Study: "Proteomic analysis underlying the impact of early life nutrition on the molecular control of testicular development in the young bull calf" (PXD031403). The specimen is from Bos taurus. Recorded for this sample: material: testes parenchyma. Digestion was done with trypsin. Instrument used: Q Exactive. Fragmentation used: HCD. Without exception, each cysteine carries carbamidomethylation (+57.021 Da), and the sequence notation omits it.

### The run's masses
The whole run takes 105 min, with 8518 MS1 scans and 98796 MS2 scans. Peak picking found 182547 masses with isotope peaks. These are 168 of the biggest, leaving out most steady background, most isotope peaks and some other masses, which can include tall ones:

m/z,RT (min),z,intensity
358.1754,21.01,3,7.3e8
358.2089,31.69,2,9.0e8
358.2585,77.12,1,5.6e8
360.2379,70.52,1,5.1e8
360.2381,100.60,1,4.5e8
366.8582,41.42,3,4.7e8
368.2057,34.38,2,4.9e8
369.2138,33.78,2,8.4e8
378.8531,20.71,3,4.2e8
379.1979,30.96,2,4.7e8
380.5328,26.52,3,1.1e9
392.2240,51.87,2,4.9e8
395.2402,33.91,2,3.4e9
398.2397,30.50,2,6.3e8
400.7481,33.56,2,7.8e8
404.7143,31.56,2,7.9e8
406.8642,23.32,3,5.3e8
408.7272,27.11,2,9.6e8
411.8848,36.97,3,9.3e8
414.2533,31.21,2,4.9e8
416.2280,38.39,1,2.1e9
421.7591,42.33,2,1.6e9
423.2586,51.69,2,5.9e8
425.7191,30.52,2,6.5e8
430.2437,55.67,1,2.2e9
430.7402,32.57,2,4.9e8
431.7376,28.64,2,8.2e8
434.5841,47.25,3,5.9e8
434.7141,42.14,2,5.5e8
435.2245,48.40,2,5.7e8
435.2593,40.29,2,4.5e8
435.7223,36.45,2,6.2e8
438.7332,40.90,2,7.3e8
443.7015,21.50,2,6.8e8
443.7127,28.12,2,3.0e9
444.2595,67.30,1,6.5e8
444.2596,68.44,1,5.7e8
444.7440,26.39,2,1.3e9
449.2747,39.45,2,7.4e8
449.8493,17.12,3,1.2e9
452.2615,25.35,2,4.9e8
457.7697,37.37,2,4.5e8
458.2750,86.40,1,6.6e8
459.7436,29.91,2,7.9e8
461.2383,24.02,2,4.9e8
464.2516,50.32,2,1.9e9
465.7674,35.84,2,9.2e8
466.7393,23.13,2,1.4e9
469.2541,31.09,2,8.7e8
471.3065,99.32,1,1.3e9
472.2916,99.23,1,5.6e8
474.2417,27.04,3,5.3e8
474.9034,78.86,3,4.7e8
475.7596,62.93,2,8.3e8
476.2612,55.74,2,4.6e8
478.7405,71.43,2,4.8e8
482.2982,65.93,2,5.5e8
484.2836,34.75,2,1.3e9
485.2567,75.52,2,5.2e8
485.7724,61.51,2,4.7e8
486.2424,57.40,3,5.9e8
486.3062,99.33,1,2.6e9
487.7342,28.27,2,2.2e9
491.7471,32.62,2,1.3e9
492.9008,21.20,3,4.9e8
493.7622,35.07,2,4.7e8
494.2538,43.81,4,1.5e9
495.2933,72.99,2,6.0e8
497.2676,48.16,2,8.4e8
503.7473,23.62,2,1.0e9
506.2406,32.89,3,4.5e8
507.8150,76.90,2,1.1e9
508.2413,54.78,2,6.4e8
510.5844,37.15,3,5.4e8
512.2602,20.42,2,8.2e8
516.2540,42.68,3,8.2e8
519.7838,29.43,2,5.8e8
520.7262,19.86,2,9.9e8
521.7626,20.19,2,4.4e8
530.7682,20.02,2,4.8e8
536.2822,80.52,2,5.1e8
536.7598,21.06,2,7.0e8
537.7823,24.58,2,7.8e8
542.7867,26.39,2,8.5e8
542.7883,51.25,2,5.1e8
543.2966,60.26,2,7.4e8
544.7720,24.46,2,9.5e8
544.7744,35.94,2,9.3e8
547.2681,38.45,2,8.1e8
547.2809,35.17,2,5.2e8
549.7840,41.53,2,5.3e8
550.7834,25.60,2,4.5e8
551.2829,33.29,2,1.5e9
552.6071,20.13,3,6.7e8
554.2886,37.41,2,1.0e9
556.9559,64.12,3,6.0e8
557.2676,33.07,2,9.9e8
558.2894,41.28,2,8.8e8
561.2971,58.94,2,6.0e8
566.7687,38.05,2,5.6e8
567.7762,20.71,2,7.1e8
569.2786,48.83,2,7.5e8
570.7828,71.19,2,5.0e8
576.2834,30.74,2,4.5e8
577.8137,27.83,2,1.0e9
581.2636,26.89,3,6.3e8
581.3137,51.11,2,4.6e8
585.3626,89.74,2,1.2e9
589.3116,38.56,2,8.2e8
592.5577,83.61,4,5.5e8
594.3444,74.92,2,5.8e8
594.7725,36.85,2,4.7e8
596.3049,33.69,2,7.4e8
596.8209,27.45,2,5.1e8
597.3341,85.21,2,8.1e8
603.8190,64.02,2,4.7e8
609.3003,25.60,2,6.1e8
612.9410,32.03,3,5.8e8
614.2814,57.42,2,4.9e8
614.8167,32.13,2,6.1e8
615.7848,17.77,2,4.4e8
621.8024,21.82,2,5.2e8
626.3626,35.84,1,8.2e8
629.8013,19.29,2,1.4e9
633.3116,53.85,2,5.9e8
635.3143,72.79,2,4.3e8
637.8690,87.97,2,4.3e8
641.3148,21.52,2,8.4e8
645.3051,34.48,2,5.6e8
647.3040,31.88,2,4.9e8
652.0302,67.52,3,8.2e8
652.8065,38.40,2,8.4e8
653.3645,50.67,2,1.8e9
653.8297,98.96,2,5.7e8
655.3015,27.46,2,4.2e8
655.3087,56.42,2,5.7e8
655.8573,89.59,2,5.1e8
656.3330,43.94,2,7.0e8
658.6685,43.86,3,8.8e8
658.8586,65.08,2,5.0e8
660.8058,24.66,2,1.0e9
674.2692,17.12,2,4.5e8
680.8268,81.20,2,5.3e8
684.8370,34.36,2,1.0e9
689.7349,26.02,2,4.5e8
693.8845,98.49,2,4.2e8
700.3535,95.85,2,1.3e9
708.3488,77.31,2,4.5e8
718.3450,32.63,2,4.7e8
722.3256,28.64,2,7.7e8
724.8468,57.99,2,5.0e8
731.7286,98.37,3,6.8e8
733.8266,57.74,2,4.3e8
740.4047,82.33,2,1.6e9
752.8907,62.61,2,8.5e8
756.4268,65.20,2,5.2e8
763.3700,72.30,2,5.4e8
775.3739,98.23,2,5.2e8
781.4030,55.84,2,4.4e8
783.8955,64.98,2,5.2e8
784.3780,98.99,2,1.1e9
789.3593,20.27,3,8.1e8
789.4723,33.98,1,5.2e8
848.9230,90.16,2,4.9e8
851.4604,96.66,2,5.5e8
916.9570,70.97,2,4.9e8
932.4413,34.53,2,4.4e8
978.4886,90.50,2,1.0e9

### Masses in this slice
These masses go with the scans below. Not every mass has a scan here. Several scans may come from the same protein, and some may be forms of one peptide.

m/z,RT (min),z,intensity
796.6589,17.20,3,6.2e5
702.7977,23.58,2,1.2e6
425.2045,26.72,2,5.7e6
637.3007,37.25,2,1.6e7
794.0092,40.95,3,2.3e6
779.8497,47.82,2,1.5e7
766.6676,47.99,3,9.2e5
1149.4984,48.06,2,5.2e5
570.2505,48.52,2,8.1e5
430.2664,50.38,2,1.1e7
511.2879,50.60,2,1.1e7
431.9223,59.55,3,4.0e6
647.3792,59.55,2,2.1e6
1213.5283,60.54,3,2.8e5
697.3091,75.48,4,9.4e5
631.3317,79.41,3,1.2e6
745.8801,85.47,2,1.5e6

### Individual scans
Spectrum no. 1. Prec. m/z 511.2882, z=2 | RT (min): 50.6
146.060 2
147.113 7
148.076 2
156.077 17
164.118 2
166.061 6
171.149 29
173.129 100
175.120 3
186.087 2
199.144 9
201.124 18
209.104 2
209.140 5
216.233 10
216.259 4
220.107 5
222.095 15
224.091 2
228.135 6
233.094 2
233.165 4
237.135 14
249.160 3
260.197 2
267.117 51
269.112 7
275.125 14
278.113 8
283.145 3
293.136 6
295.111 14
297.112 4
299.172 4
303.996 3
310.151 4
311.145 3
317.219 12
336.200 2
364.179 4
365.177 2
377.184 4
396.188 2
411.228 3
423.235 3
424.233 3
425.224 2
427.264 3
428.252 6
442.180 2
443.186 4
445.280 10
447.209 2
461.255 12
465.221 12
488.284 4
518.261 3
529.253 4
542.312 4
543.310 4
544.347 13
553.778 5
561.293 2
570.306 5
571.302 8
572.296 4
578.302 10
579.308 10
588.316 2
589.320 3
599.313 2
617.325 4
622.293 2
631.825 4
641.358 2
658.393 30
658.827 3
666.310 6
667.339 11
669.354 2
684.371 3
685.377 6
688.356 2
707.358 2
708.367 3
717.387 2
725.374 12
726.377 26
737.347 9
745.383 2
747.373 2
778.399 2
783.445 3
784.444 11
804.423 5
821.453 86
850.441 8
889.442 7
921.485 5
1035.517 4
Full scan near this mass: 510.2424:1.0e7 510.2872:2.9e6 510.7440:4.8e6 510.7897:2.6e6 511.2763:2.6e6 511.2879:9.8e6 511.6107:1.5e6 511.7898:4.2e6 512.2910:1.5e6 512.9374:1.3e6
Peak labels: 147.113 y1+ +K, 260.197 y2+ +L, 317.219 y3+ +G, 445.280 y4+ +Q, 544.347 y5+ +V, 658.393 y6+ +N, 821.453 y7+ +Y, 411.228 y7++, 201.124 b2+ +SL, 427.264 y4-H2O+, 428.252 y4-NH3+, 641.358 y6-NH3+, 804.423 y7-NH3+, 173.129 a2+, 299.172 internal-QGL, 377.184 internal-YNV
Proposed peptides:
  SLYNVQGLK (prob. 0.99)
Probably co-isolated: VGGHAAEYGAEALER, 3+, precursor 510.58. Ions: 175.120 y1+, 488.284 y4+, 617.325 y5+, 622.293 b7+, 745.383 y7+

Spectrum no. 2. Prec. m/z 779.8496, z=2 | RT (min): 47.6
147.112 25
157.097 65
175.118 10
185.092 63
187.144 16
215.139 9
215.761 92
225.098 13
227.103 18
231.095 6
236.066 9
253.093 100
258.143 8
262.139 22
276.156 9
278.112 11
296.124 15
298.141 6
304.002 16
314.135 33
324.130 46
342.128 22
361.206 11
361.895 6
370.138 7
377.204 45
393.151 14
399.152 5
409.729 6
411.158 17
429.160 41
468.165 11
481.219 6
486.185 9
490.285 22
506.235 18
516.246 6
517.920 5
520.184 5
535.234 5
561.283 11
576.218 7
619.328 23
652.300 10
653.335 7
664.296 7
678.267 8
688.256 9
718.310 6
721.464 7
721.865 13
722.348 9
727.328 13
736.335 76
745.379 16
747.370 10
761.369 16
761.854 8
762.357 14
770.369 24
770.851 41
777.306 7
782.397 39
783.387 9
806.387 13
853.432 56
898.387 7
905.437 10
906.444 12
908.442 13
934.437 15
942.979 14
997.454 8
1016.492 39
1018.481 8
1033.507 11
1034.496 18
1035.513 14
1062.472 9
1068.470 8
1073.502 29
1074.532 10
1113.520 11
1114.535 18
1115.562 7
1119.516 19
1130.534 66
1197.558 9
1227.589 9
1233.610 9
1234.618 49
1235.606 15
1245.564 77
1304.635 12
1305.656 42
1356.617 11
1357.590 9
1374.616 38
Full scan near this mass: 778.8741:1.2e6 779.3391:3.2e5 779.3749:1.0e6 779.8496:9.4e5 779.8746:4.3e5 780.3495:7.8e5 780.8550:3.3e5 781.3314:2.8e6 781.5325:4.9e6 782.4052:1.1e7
Peak labels: 147.112 y1+ +K, 276.156 y2+ +E, 377.204 y3+ +T, 490.285 y4+ +I, 619.328 y5+ +E, 782.397 y6+ +Y, 853.432 y7+ +A, 1016.492 y8+ +Y, 1073.502 y9+ +G, 1130.534 y10+ +G, 1245.564 y11+ +D, 1374.616 y12+ +E, 736.335 y13++ +P, 185.092 b2+ +SP, 314.135 b3+ +E, 429.160 b4+ +D, 486.185 b5+ +G, 777.306 b8+ +GYA, 258.143 y2-H2O+, 1113.520 y10-NH3+, 1356.617 y12-H2O+, 1357.590 y12-NH3+, 727.328 y13-H2O++, 296.124 b3-H2O+, 411.158 b4-H2O+, 468.165 b5-H2O+, 688.256 b7-H2O+, 157.097 a2+, 770.851 p-H2O++, 187.144 internal-IT-CO, 215.139 internal-IT, 227.103 internal-PE, 278.112 internal-GGY, 342.128 internal-PED, 399.152 internal-PEDG
Proposed peptides:
  SPEDGGYAYEITEK (prob. 0.99)

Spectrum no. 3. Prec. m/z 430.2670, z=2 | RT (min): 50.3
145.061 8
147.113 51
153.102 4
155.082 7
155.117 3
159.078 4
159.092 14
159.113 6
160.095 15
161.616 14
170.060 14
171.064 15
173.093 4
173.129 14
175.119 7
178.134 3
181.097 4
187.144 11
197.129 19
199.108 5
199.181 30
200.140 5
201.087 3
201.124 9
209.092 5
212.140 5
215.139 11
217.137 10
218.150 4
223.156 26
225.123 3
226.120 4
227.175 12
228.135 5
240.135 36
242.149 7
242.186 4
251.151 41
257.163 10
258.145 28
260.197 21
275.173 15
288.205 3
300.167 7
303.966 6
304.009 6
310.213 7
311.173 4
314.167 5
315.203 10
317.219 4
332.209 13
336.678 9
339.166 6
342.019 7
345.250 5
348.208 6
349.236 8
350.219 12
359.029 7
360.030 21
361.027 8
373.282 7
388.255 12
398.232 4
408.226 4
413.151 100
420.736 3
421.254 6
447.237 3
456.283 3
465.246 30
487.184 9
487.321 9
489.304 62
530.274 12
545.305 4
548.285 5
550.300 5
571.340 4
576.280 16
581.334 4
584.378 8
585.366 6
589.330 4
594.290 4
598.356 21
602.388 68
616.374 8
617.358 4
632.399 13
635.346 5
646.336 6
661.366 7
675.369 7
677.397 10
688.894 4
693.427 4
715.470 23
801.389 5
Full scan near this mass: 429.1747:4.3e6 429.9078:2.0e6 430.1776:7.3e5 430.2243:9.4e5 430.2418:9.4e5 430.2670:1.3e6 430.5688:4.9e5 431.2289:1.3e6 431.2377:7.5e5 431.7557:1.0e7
Peak labels: 147.113 y1+ +K, 275.173 y2+ +Q, 388.255 y3+ +L, 489.304 y4+ +T, 602.388 y5+ +L, 715.470 y6+ +L, 145.061 b2+ +GS, 258.145 b3+ +L, 585.366 b6+ +LTL, 257.163 y2-H2O+, 584.378 y5-H2O+, 349.236 y6-H2O++, 240.135 b3-H2O+, 456.283 internal-LTLQ
Proposed peptides:
  GSLLTLQK (prob. 0.99)

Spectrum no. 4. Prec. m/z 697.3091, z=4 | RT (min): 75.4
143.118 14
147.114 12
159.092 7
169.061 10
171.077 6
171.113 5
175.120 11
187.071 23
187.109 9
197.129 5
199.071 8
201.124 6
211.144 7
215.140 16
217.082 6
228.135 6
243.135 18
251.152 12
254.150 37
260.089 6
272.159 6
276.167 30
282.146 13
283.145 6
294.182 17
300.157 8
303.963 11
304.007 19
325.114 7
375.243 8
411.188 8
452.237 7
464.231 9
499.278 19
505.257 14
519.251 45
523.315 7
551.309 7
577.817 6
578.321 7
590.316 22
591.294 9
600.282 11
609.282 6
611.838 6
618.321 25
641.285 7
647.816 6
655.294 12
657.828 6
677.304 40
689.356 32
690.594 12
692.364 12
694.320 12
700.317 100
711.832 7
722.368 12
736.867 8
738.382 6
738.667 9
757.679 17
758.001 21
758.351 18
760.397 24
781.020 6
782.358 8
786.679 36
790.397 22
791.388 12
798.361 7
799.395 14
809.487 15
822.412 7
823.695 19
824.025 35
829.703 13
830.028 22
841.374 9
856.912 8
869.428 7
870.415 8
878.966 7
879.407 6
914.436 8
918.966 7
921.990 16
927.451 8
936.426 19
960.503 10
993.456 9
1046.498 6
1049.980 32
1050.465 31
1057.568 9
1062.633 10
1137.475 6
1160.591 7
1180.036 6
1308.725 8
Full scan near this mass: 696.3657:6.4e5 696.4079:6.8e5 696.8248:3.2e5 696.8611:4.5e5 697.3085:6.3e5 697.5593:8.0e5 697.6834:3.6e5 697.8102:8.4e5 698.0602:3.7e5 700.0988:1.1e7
Peak labels: 175.120 y1+ +R, 505.257 y4+ +AMQ, 677.304 y6+ +GD, 790.397 y7+ +L, 927.451 y8+ +H, 464.231 y8++, 799.395 y13++, 856.912 y14++ +D, 914.436 y15++ +D, 993.456 y17++ +GT, 1049.980 y18++ +P[+15.9949], 700.317 y18+++, 738.667 y19+++ +D, 757.679 y20+++ +G, 786.679 y21+++ +S, 829.703 y22+++ +E, 187.071 b2+ +EG, 300.157 b3+ +I, 169.061 b2-H2O+, 282.146 b3-H2O+, 411.188 b4-H2O+, 272.159 a3+, 260.089 internal-SGD
Proposed peptides:
  EGIESGDP[+15.9949]GTDDGRFYFHLGDAMQR (prob. 0.90)

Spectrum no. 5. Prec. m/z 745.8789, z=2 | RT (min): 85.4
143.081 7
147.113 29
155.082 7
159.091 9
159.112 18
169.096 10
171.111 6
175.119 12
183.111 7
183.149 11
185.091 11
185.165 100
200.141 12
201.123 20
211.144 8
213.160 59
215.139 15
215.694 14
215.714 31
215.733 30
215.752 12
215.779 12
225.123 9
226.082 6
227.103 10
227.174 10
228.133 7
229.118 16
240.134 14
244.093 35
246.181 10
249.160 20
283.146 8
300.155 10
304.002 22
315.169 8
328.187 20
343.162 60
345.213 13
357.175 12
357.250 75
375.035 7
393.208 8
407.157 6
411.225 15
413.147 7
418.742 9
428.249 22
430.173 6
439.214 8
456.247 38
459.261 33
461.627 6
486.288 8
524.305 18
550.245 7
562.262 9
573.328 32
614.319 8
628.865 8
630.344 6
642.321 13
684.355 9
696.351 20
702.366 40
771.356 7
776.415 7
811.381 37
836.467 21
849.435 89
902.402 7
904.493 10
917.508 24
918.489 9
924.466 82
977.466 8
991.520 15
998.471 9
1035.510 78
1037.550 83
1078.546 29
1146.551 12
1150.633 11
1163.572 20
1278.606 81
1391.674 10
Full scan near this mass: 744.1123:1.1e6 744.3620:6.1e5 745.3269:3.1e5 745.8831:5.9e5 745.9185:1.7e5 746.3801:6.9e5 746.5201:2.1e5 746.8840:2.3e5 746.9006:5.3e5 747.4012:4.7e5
Peak labels: 147.113 y1+ +K, 357.250 y3+ +PL, 486.288 y4+ +E, 573.328 y5+ +S, 702.366 y6+ +E, 849.435 y7+ +F, 1035.510 y8+ +W, 1163.572 y9+ +Q, 1278.606 y10+ +D, 1391.674 y11+ +L, 696.351 y11++, 213.160 b2+ +VL, 328.187 b3+ +D, 456.247 b4+ +Q, 642.321 b5+ +W, 684.355 y6-H2O+, 1146.551 y9-NH3+, 439.214 b4-NH3+, 185.165 a2+, 428.249 a4+, 183.149 internal-PL-CO, 201.123 internal-LD-CO, 211.144 internal-PL, 227.103 internal-EP, 229.118 internal-LD, 244.093 internal-DQ, 357.175 internal-LDQ, 430.173 internal-DQW, 159.091 imm(W)
Proposed peptides:
  VLDQWFESEPLK (prob. 0.99)

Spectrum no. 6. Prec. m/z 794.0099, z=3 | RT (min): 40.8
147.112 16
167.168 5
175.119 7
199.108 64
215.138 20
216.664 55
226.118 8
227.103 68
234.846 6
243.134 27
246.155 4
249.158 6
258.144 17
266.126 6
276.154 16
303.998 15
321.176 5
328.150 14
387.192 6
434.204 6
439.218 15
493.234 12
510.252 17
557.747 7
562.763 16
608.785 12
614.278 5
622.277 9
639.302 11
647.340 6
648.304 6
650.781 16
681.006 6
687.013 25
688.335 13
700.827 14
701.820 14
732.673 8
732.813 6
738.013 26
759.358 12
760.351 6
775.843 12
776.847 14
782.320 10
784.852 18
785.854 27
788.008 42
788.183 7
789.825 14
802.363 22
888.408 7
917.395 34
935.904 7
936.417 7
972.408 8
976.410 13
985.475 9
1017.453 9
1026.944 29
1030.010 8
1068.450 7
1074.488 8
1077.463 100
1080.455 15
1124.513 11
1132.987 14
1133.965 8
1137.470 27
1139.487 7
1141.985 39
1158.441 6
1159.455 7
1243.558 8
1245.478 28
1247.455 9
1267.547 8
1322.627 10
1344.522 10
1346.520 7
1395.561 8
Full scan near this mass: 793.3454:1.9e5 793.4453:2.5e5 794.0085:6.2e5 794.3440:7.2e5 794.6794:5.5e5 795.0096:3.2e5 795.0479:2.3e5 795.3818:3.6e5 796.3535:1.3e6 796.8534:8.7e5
Peak labels: 147.112 y1+ +K, 276.154 y2+ +E, 439.218 y3+ +Y, 510.252 y4+ +A, 639.302 y5+ +E, 802.363 y6+ +Y, 917.395 y7+ +D, 1080.455 y8+ +Y, 1137.470 y9+ +G, 1395.561 y11+ +EE, 976.410 y16++, 1026.944 y17++ +T, 1077.463 y18++ +T, 1141.985 y19++ +E, 227.103 b2+ +PE, 328.150 b3+ +T, 387.192 b7++, 985.475 b9+ +PD, 493.234 b9++, 557.747 b10++ +E, 1243.558 b11+ +E, 622.277 b11++, 650.781 b12++ +G, 789.825 b14++ +YD, 258.144 y2-H2O+, 1068.450 y18-H2O++, 1132.987 y19-H2O++, 199.108 a2+, 788.008 p-H2O+++
Proposed peptides:
  PETTTRSPDEEGYDYEAYEK (prob. 0.99)

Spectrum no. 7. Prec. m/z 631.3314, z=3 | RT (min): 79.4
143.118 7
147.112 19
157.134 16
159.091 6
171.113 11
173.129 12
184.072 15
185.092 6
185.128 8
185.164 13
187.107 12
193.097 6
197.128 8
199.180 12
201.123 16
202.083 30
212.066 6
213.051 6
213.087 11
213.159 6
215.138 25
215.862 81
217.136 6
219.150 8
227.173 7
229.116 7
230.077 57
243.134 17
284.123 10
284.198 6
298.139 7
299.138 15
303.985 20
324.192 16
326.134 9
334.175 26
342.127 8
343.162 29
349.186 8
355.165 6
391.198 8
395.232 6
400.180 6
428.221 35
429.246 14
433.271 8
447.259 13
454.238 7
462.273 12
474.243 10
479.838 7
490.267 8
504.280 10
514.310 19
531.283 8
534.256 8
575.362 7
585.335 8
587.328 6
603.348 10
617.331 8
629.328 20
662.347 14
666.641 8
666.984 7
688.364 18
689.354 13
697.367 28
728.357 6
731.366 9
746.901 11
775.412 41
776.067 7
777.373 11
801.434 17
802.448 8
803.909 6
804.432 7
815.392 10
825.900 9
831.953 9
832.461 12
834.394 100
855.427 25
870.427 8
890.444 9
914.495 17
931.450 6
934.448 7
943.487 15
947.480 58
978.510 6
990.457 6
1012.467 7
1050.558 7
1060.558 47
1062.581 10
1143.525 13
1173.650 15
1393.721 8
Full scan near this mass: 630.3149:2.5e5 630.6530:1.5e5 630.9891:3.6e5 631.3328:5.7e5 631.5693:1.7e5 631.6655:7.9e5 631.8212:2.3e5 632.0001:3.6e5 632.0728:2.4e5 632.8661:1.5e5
Peak labels: 147.112 y1+ +K, 433.271 y4+ +SAK, 662.347 y6+ +ND, 777.373 y7+ +D, 834.394 y8+ +G, 947.480 y9+ +I, 474.243 y9++, 1060.558 y10+ +L, 1173.650 y11+ +L, 587.328 y11++, 1393.721 y13+ +GY, 697.367 y13++, 746.901 y14++ +V, 775.412 y15++ +G, 831.953 y16++ +L, 230.077 b2+ +ND, 343.162 b3+ +L, 400.180 b4+ +G, 531.283 y5-NH3+, 688.364 y13-H2O++, 212.066 b2-H2O+, 213.051 b2-NH3+, 326.134 b3-NH3+, 815.392 b8-NH3+, 202.083 a2+, 284.198 internal-LIG, 334.175 internal-GYL, 447.259 internal-GYLL, 832.461 y16++ M+1
Proposed peptides:
  NDLGVGYLLIGDNDSAKK (prob. 0.99)

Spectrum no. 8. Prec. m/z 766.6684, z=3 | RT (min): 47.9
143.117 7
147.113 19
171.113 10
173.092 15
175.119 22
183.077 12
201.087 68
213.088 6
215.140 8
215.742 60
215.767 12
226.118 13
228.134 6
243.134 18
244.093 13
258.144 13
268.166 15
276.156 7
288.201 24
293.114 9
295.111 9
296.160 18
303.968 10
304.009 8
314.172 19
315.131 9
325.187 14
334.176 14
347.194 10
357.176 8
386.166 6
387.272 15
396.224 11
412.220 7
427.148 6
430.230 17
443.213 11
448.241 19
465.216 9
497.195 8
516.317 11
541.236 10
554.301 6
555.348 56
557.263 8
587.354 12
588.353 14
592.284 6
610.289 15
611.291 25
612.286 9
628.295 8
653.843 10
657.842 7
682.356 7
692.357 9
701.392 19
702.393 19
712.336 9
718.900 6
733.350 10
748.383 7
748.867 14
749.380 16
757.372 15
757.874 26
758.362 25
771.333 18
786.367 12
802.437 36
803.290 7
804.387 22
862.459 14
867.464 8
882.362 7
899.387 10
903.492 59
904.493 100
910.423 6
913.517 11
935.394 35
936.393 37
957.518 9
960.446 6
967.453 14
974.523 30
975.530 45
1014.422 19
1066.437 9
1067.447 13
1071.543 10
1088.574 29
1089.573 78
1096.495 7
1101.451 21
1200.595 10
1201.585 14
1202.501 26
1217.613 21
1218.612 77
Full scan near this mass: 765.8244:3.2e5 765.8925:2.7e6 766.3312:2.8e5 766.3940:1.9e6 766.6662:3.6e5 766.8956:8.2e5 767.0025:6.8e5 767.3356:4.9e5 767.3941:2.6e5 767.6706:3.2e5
Peak labels: 147.113 y1+ +K, 276.156 y2+ +E, 347.194 y3+ +A, 448.241 y4+ +T, 771.333 y6+ +CY, 386.166 y6++, 899.387 y7+ +Q, 1014.422 y8+ +D, 1101.451 y9+ +S, 1202.501 y10+ +T, 396.224 b4+, 733.350 b7+ +SSY, 804.387 b8+ +A, 967.453 b9+ +Y, 1096.495 b10+ +E, 258.144 y2-H2O+, 430.230 y4-H2O+, 882.362 y7-NH3+
Proposed peptides:
  APQVSSYAYETSDQCYTAEK (prob. 0.99)

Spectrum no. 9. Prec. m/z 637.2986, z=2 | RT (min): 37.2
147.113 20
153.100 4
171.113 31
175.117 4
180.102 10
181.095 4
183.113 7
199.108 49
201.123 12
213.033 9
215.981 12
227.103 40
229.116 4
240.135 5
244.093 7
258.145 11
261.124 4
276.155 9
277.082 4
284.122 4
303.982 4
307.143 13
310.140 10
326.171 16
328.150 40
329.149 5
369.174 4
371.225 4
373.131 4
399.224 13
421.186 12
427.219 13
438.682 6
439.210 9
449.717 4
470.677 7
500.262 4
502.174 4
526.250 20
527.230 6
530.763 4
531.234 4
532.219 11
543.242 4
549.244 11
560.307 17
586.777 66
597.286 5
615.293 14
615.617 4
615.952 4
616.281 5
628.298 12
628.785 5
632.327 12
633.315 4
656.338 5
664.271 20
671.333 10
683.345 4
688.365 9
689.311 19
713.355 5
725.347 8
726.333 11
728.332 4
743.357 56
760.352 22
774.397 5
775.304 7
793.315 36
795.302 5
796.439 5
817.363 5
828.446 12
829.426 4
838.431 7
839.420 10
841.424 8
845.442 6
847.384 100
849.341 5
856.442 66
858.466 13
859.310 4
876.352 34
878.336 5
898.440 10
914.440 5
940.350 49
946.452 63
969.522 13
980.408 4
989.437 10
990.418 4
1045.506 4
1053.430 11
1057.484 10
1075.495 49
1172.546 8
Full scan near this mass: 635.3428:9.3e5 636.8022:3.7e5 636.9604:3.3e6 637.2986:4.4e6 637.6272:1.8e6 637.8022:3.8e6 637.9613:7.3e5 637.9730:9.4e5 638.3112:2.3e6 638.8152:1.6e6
Peak labels: 147.113 y1+ +K, 276.155 y2+ +E, 526.250 y4+ +SY, 689.311 y5+ +Y, 760.352 y6+ +A, 847.384 y7+ +S, 946.452 y8+ +V, 1075.495 y9+ +E, 1172.546 y10+ +P, 586.777 y10++, 199.108 b2+ +TP, 328.150 b3+ +E, 427.219 b4+ +V, 258.145 y2-H2O+, 1057.484 y9-H2O+, 181.095 b2-H2O+, 310.140 b3-H2O+, 171.113 a2+, 399.224 a4+, 628.298 p-H2O++, 628.785 p-NH3++, 227.103 internal-PE, 326.171 internal-PEV
Proposed peptides:
  TPEVSAYSYEK (prob. 0.99)

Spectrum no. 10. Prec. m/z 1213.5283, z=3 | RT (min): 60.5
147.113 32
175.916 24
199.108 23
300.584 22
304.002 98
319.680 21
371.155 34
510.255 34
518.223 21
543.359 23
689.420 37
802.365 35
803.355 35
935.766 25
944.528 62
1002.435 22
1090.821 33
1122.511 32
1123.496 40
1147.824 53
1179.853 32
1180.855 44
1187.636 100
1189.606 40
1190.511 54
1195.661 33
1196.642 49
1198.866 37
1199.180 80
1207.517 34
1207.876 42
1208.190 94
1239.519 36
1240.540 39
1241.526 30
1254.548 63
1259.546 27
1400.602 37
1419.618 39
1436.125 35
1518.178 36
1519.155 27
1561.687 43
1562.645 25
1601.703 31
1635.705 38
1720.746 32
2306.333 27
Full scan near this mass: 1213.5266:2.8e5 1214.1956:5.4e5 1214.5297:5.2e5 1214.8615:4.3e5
Against scan 6, the neutral mass is about 1258.56 Da heavier. The peaks in common include scan 6's y1+, y4+ and y6+. Shifted by that mass, divided by the ion's charge: that scan's b9++ to 1122.511 (b20++ here).
Peak labels: 147.113 y1+ +K, 510.255 y4+ +AYE, 802.365 y6+ +YE, 1190.511 y20++, 1254.548 y21++ +K, 1400.602 y23++ +YE, 1436.125 y24++ +A, 1720.746 y29++, 199.108 b2+ +TP, 371.155 b4+ +GD, 518.223 b5+ +F, 1002.435 b9+, 1259.546 b11+ +EK, 1122.511 b20++, 1241.526 b11-H2O+, 1207.517 p-H2O+++
Proposed peptides:
  TPGDFSYAYEKPETTTRSPDEEGYDYEAYEK (prob. 0.90)

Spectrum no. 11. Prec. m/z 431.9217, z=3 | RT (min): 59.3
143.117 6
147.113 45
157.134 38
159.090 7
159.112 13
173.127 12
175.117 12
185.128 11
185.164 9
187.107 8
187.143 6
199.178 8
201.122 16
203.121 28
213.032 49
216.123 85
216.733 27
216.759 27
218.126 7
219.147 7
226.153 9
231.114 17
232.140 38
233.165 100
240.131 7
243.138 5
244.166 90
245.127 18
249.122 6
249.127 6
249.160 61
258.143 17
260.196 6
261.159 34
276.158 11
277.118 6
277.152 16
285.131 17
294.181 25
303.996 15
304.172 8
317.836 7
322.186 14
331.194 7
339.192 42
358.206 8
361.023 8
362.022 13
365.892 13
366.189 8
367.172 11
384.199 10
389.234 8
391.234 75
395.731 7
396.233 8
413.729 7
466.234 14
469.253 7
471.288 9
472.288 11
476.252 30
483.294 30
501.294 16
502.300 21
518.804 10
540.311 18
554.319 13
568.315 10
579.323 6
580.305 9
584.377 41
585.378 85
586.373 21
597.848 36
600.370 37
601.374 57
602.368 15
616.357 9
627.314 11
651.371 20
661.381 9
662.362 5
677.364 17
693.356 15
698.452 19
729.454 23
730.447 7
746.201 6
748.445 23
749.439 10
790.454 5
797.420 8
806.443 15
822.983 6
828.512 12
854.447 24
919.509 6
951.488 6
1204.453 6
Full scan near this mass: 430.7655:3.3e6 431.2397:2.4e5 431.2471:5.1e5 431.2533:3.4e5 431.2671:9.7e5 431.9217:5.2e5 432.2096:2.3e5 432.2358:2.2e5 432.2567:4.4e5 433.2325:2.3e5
Peak labels: 147.113 y1+ +K, 276.158 y2+ +E, 389.234 y3+ +I, 616.357 y5+ +NI, 729.454 y6+ +I, 828.512 y7+ +V, 483.294 y8++ +H, 518.804 y9++ +A, 554.319 y10++ +A, 597.848 y11++ +S, 187.107 b2+ +VS, 258.143 b3+ +A, 466.234 b5+ +AH, 240.131 b3-H2O+, 501.294 b10-NH3++, 159.112 a2+
Proposed peptides:
  VSAAHVINIIEK (prob. 0.90)
Probably co-isolated: ALHFVFK, 2+, precursor 431.25. Ions: 185.128 b2+, 294.181 y2+, 322.186 b3+, 469.253 b4+, 540.311 y4+, 568.315 b5+, 790.454 y6+

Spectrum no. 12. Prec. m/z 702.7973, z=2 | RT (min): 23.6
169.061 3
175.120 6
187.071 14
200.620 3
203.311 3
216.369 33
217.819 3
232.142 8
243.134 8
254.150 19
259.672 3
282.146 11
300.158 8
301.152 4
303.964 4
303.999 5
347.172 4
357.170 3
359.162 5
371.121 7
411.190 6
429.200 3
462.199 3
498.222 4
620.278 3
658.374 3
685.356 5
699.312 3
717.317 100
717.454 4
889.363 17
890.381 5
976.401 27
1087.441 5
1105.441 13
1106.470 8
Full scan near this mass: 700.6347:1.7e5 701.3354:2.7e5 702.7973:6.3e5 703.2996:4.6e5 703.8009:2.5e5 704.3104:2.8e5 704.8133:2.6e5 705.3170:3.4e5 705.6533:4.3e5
Against scan 4, this peptide measures about 1381.63 Da lighter. The peaks in common include that scan's b2+, b3+ and y1+. Moved by the same mass, divided by the ion's charge: scan 4's y18++ to 359.162 (y7++ here).
Peak labels: 175.120 y1+ +R, 232.142 y2+ +G, 347.172 y3+ +D, 462.199 y4+ +D, 717.317 y7+ +PGT, 359.162 y7++, 889.363 y9+ +GD, 976.401 y10+ +S, 1105.441 y11+ +E, 187.071 b2+ +EG, 300.158 b3+ +I, 429.200 b4+ +E, 699.312 y7-H2O+, 1087.441 y11-H2O+, 169.061 b2-H2O+, 282.146 b3-H2O+, 411.190 b4-H2O+, 498.222 b5-H2O+, 243.134 internal-IE
Proposed peptides:
  EGIESGDPGTDDGR (prob. 0.99)

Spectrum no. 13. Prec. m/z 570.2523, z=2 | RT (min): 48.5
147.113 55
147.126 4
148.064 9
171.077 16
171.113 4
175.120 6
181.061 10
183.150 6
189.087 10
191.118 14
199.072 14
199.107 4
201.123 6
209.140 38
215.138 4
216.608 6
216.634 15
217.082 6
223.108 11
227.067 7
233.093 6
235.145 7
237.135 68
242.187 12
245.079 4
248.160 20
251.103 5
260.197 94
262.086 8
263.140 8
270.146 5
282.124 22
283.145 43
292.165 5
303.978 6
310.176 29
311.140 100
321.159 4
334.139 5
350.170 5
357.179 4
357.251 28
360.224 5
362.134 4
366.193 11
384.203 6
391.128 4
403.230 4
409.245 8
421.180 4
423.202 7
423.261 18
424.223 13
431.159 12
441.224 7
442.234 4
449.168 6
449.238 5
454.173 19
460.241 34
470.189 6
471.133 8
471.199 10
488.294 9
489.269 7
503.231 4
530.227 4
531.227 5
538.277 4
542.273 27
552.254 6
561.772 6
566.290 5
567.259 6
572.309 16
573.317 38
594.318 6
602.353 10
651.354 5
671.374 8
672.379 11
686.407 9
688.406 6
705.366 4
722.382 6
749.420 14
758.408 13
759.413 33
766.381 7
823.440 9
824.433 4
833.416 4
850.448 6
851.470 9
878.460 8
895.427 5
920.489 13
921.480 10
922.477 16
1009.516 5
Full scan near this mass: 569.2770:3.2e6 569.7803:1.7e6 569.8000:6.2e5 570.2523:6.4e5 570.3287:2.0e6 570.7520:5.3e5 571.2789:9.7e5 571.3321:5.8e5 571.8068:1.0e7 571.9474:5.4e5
Peak labels: 147.113 y1+ +K, 260.197 y2+ +I, 357.251 y3+ +P, 488.294 y4+ +M, 651.354 y5+ +Y, 766.381 y6+ +D, 895.427 y7+ +E, 245.079 b2+ +ED, 242.187 y2-H2O+, 227.067 b2-H2O+, 471.133 b4-H2O+, 217.082 a2+
Proposed peptides:
  EDEDYMPIK (prob. 0.99)
Probably co-isolated: ESYSVYVYK, 2+, precursor 569.28. Ions: 310.176 y2+, 409.245 y3+, 572.309 y4+, 671.374 y5+, 758.408 y6+, 921.480 y7+

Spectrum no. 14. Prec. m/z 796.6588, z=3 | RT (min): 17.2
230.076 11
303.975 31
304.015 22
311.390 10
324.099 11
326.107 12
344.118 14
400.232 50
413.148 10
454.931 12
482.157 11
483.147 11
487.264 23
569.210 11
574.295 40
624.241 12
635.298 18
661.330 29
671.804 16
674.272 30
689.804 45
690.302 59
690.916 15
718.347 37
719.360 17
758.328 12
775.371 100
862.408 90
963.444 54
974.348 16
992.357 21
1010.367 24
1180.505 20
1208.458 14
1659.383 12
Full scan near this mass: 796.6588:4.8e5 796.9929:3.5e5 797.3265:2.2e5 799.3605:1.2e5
Peak labels: 400.232 y4+, 487.264 y5+ +S, 574.295 y6+ +S, 661.330 y7+ +S, 718.347 y8+ +G, 775.371 y9+ +G, 862.408 y10+ +S, 963.444 y11+ +T, 1180.505 y13+ +GC, 689.804 y15++ +PT, 344.118 b5+, 1010.367 b13+, 1208.458 b15+ +PT, 326.107 b5-H2O+, 413.148 b6-H2O+, 992.357 b13-H2O+, 230.076 internal-GGN[+0.9840], 690.302 y15++ M+1
Proposed peptides:
  GGGGN[+0.9840]SSSSSSGSPTGCTSGGSSSPGAR (prob. 0.80)

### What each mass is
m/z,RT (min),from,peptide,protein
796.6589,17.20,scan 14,GGGGN[+0.9840]SSSSSSGSPTGCTSGGSSSPGAR (uncertain),"ASPH, if the peptide is right"
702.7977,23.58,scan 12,EGIESGDPGTDDGR,ASPH
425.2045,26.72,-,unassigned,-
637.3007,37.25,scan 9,TPEVSAYSYEK,MAP1B
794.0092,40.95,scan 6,PETTTRSPDEEGYDYEAYEK,MAP1B
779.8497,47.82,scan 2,SPEDGGYAYEITEK,MAP1B
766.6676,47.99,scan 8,APQVSSYAYETSDQCYTAEK,MAP1B
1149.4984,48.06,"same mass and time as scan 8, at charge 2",APQVSSYAYETSDQCYTAEK,MAP1B
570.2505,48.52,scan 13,EDEDYMPIK,PPIL4
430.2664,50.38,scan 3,GSLLTLQK,ASPH
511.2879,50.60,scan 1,SLYNVQGLK,ASPH
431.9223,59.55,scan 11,VSAAHVINIIEK,ABCB1
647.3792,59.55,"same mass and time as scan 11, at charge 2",VSAAHVINIIEK,ABCB1
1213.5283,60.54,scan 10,TPGDFSYAYEKPETTTRSPDEEGYDYEAYEK,MAP1B
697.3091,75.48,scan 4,EGIESGDP[+15.9949]GTDDGRFYFHLGDAMQR,ASPH
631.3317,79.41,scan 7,NDLGVGYLLIGDNDSAKK,ASPH
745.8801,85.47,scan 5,VLDQWFESEPLK,PYROXD2

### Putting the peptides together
- Scans 1, 3, 4, 7 and 12: 5 peptides of Aspartyl/asparaginyl beta-hydroxylase (ASPH, Q28056). These scans cover residues 434-441, 454-471, 509-533 and 559-567 of its 754 residues. Scan 14 may belong here too.
- Scans 2, 6, 8, 9 and 10: 5 peptides of Microtubule associated protein 1B (MAP1B, A0A3Q1MTY6). These scans cover residues 1859-1889, 1927-1940, 1961-1971 and 2046-2065 of its 2463 residues.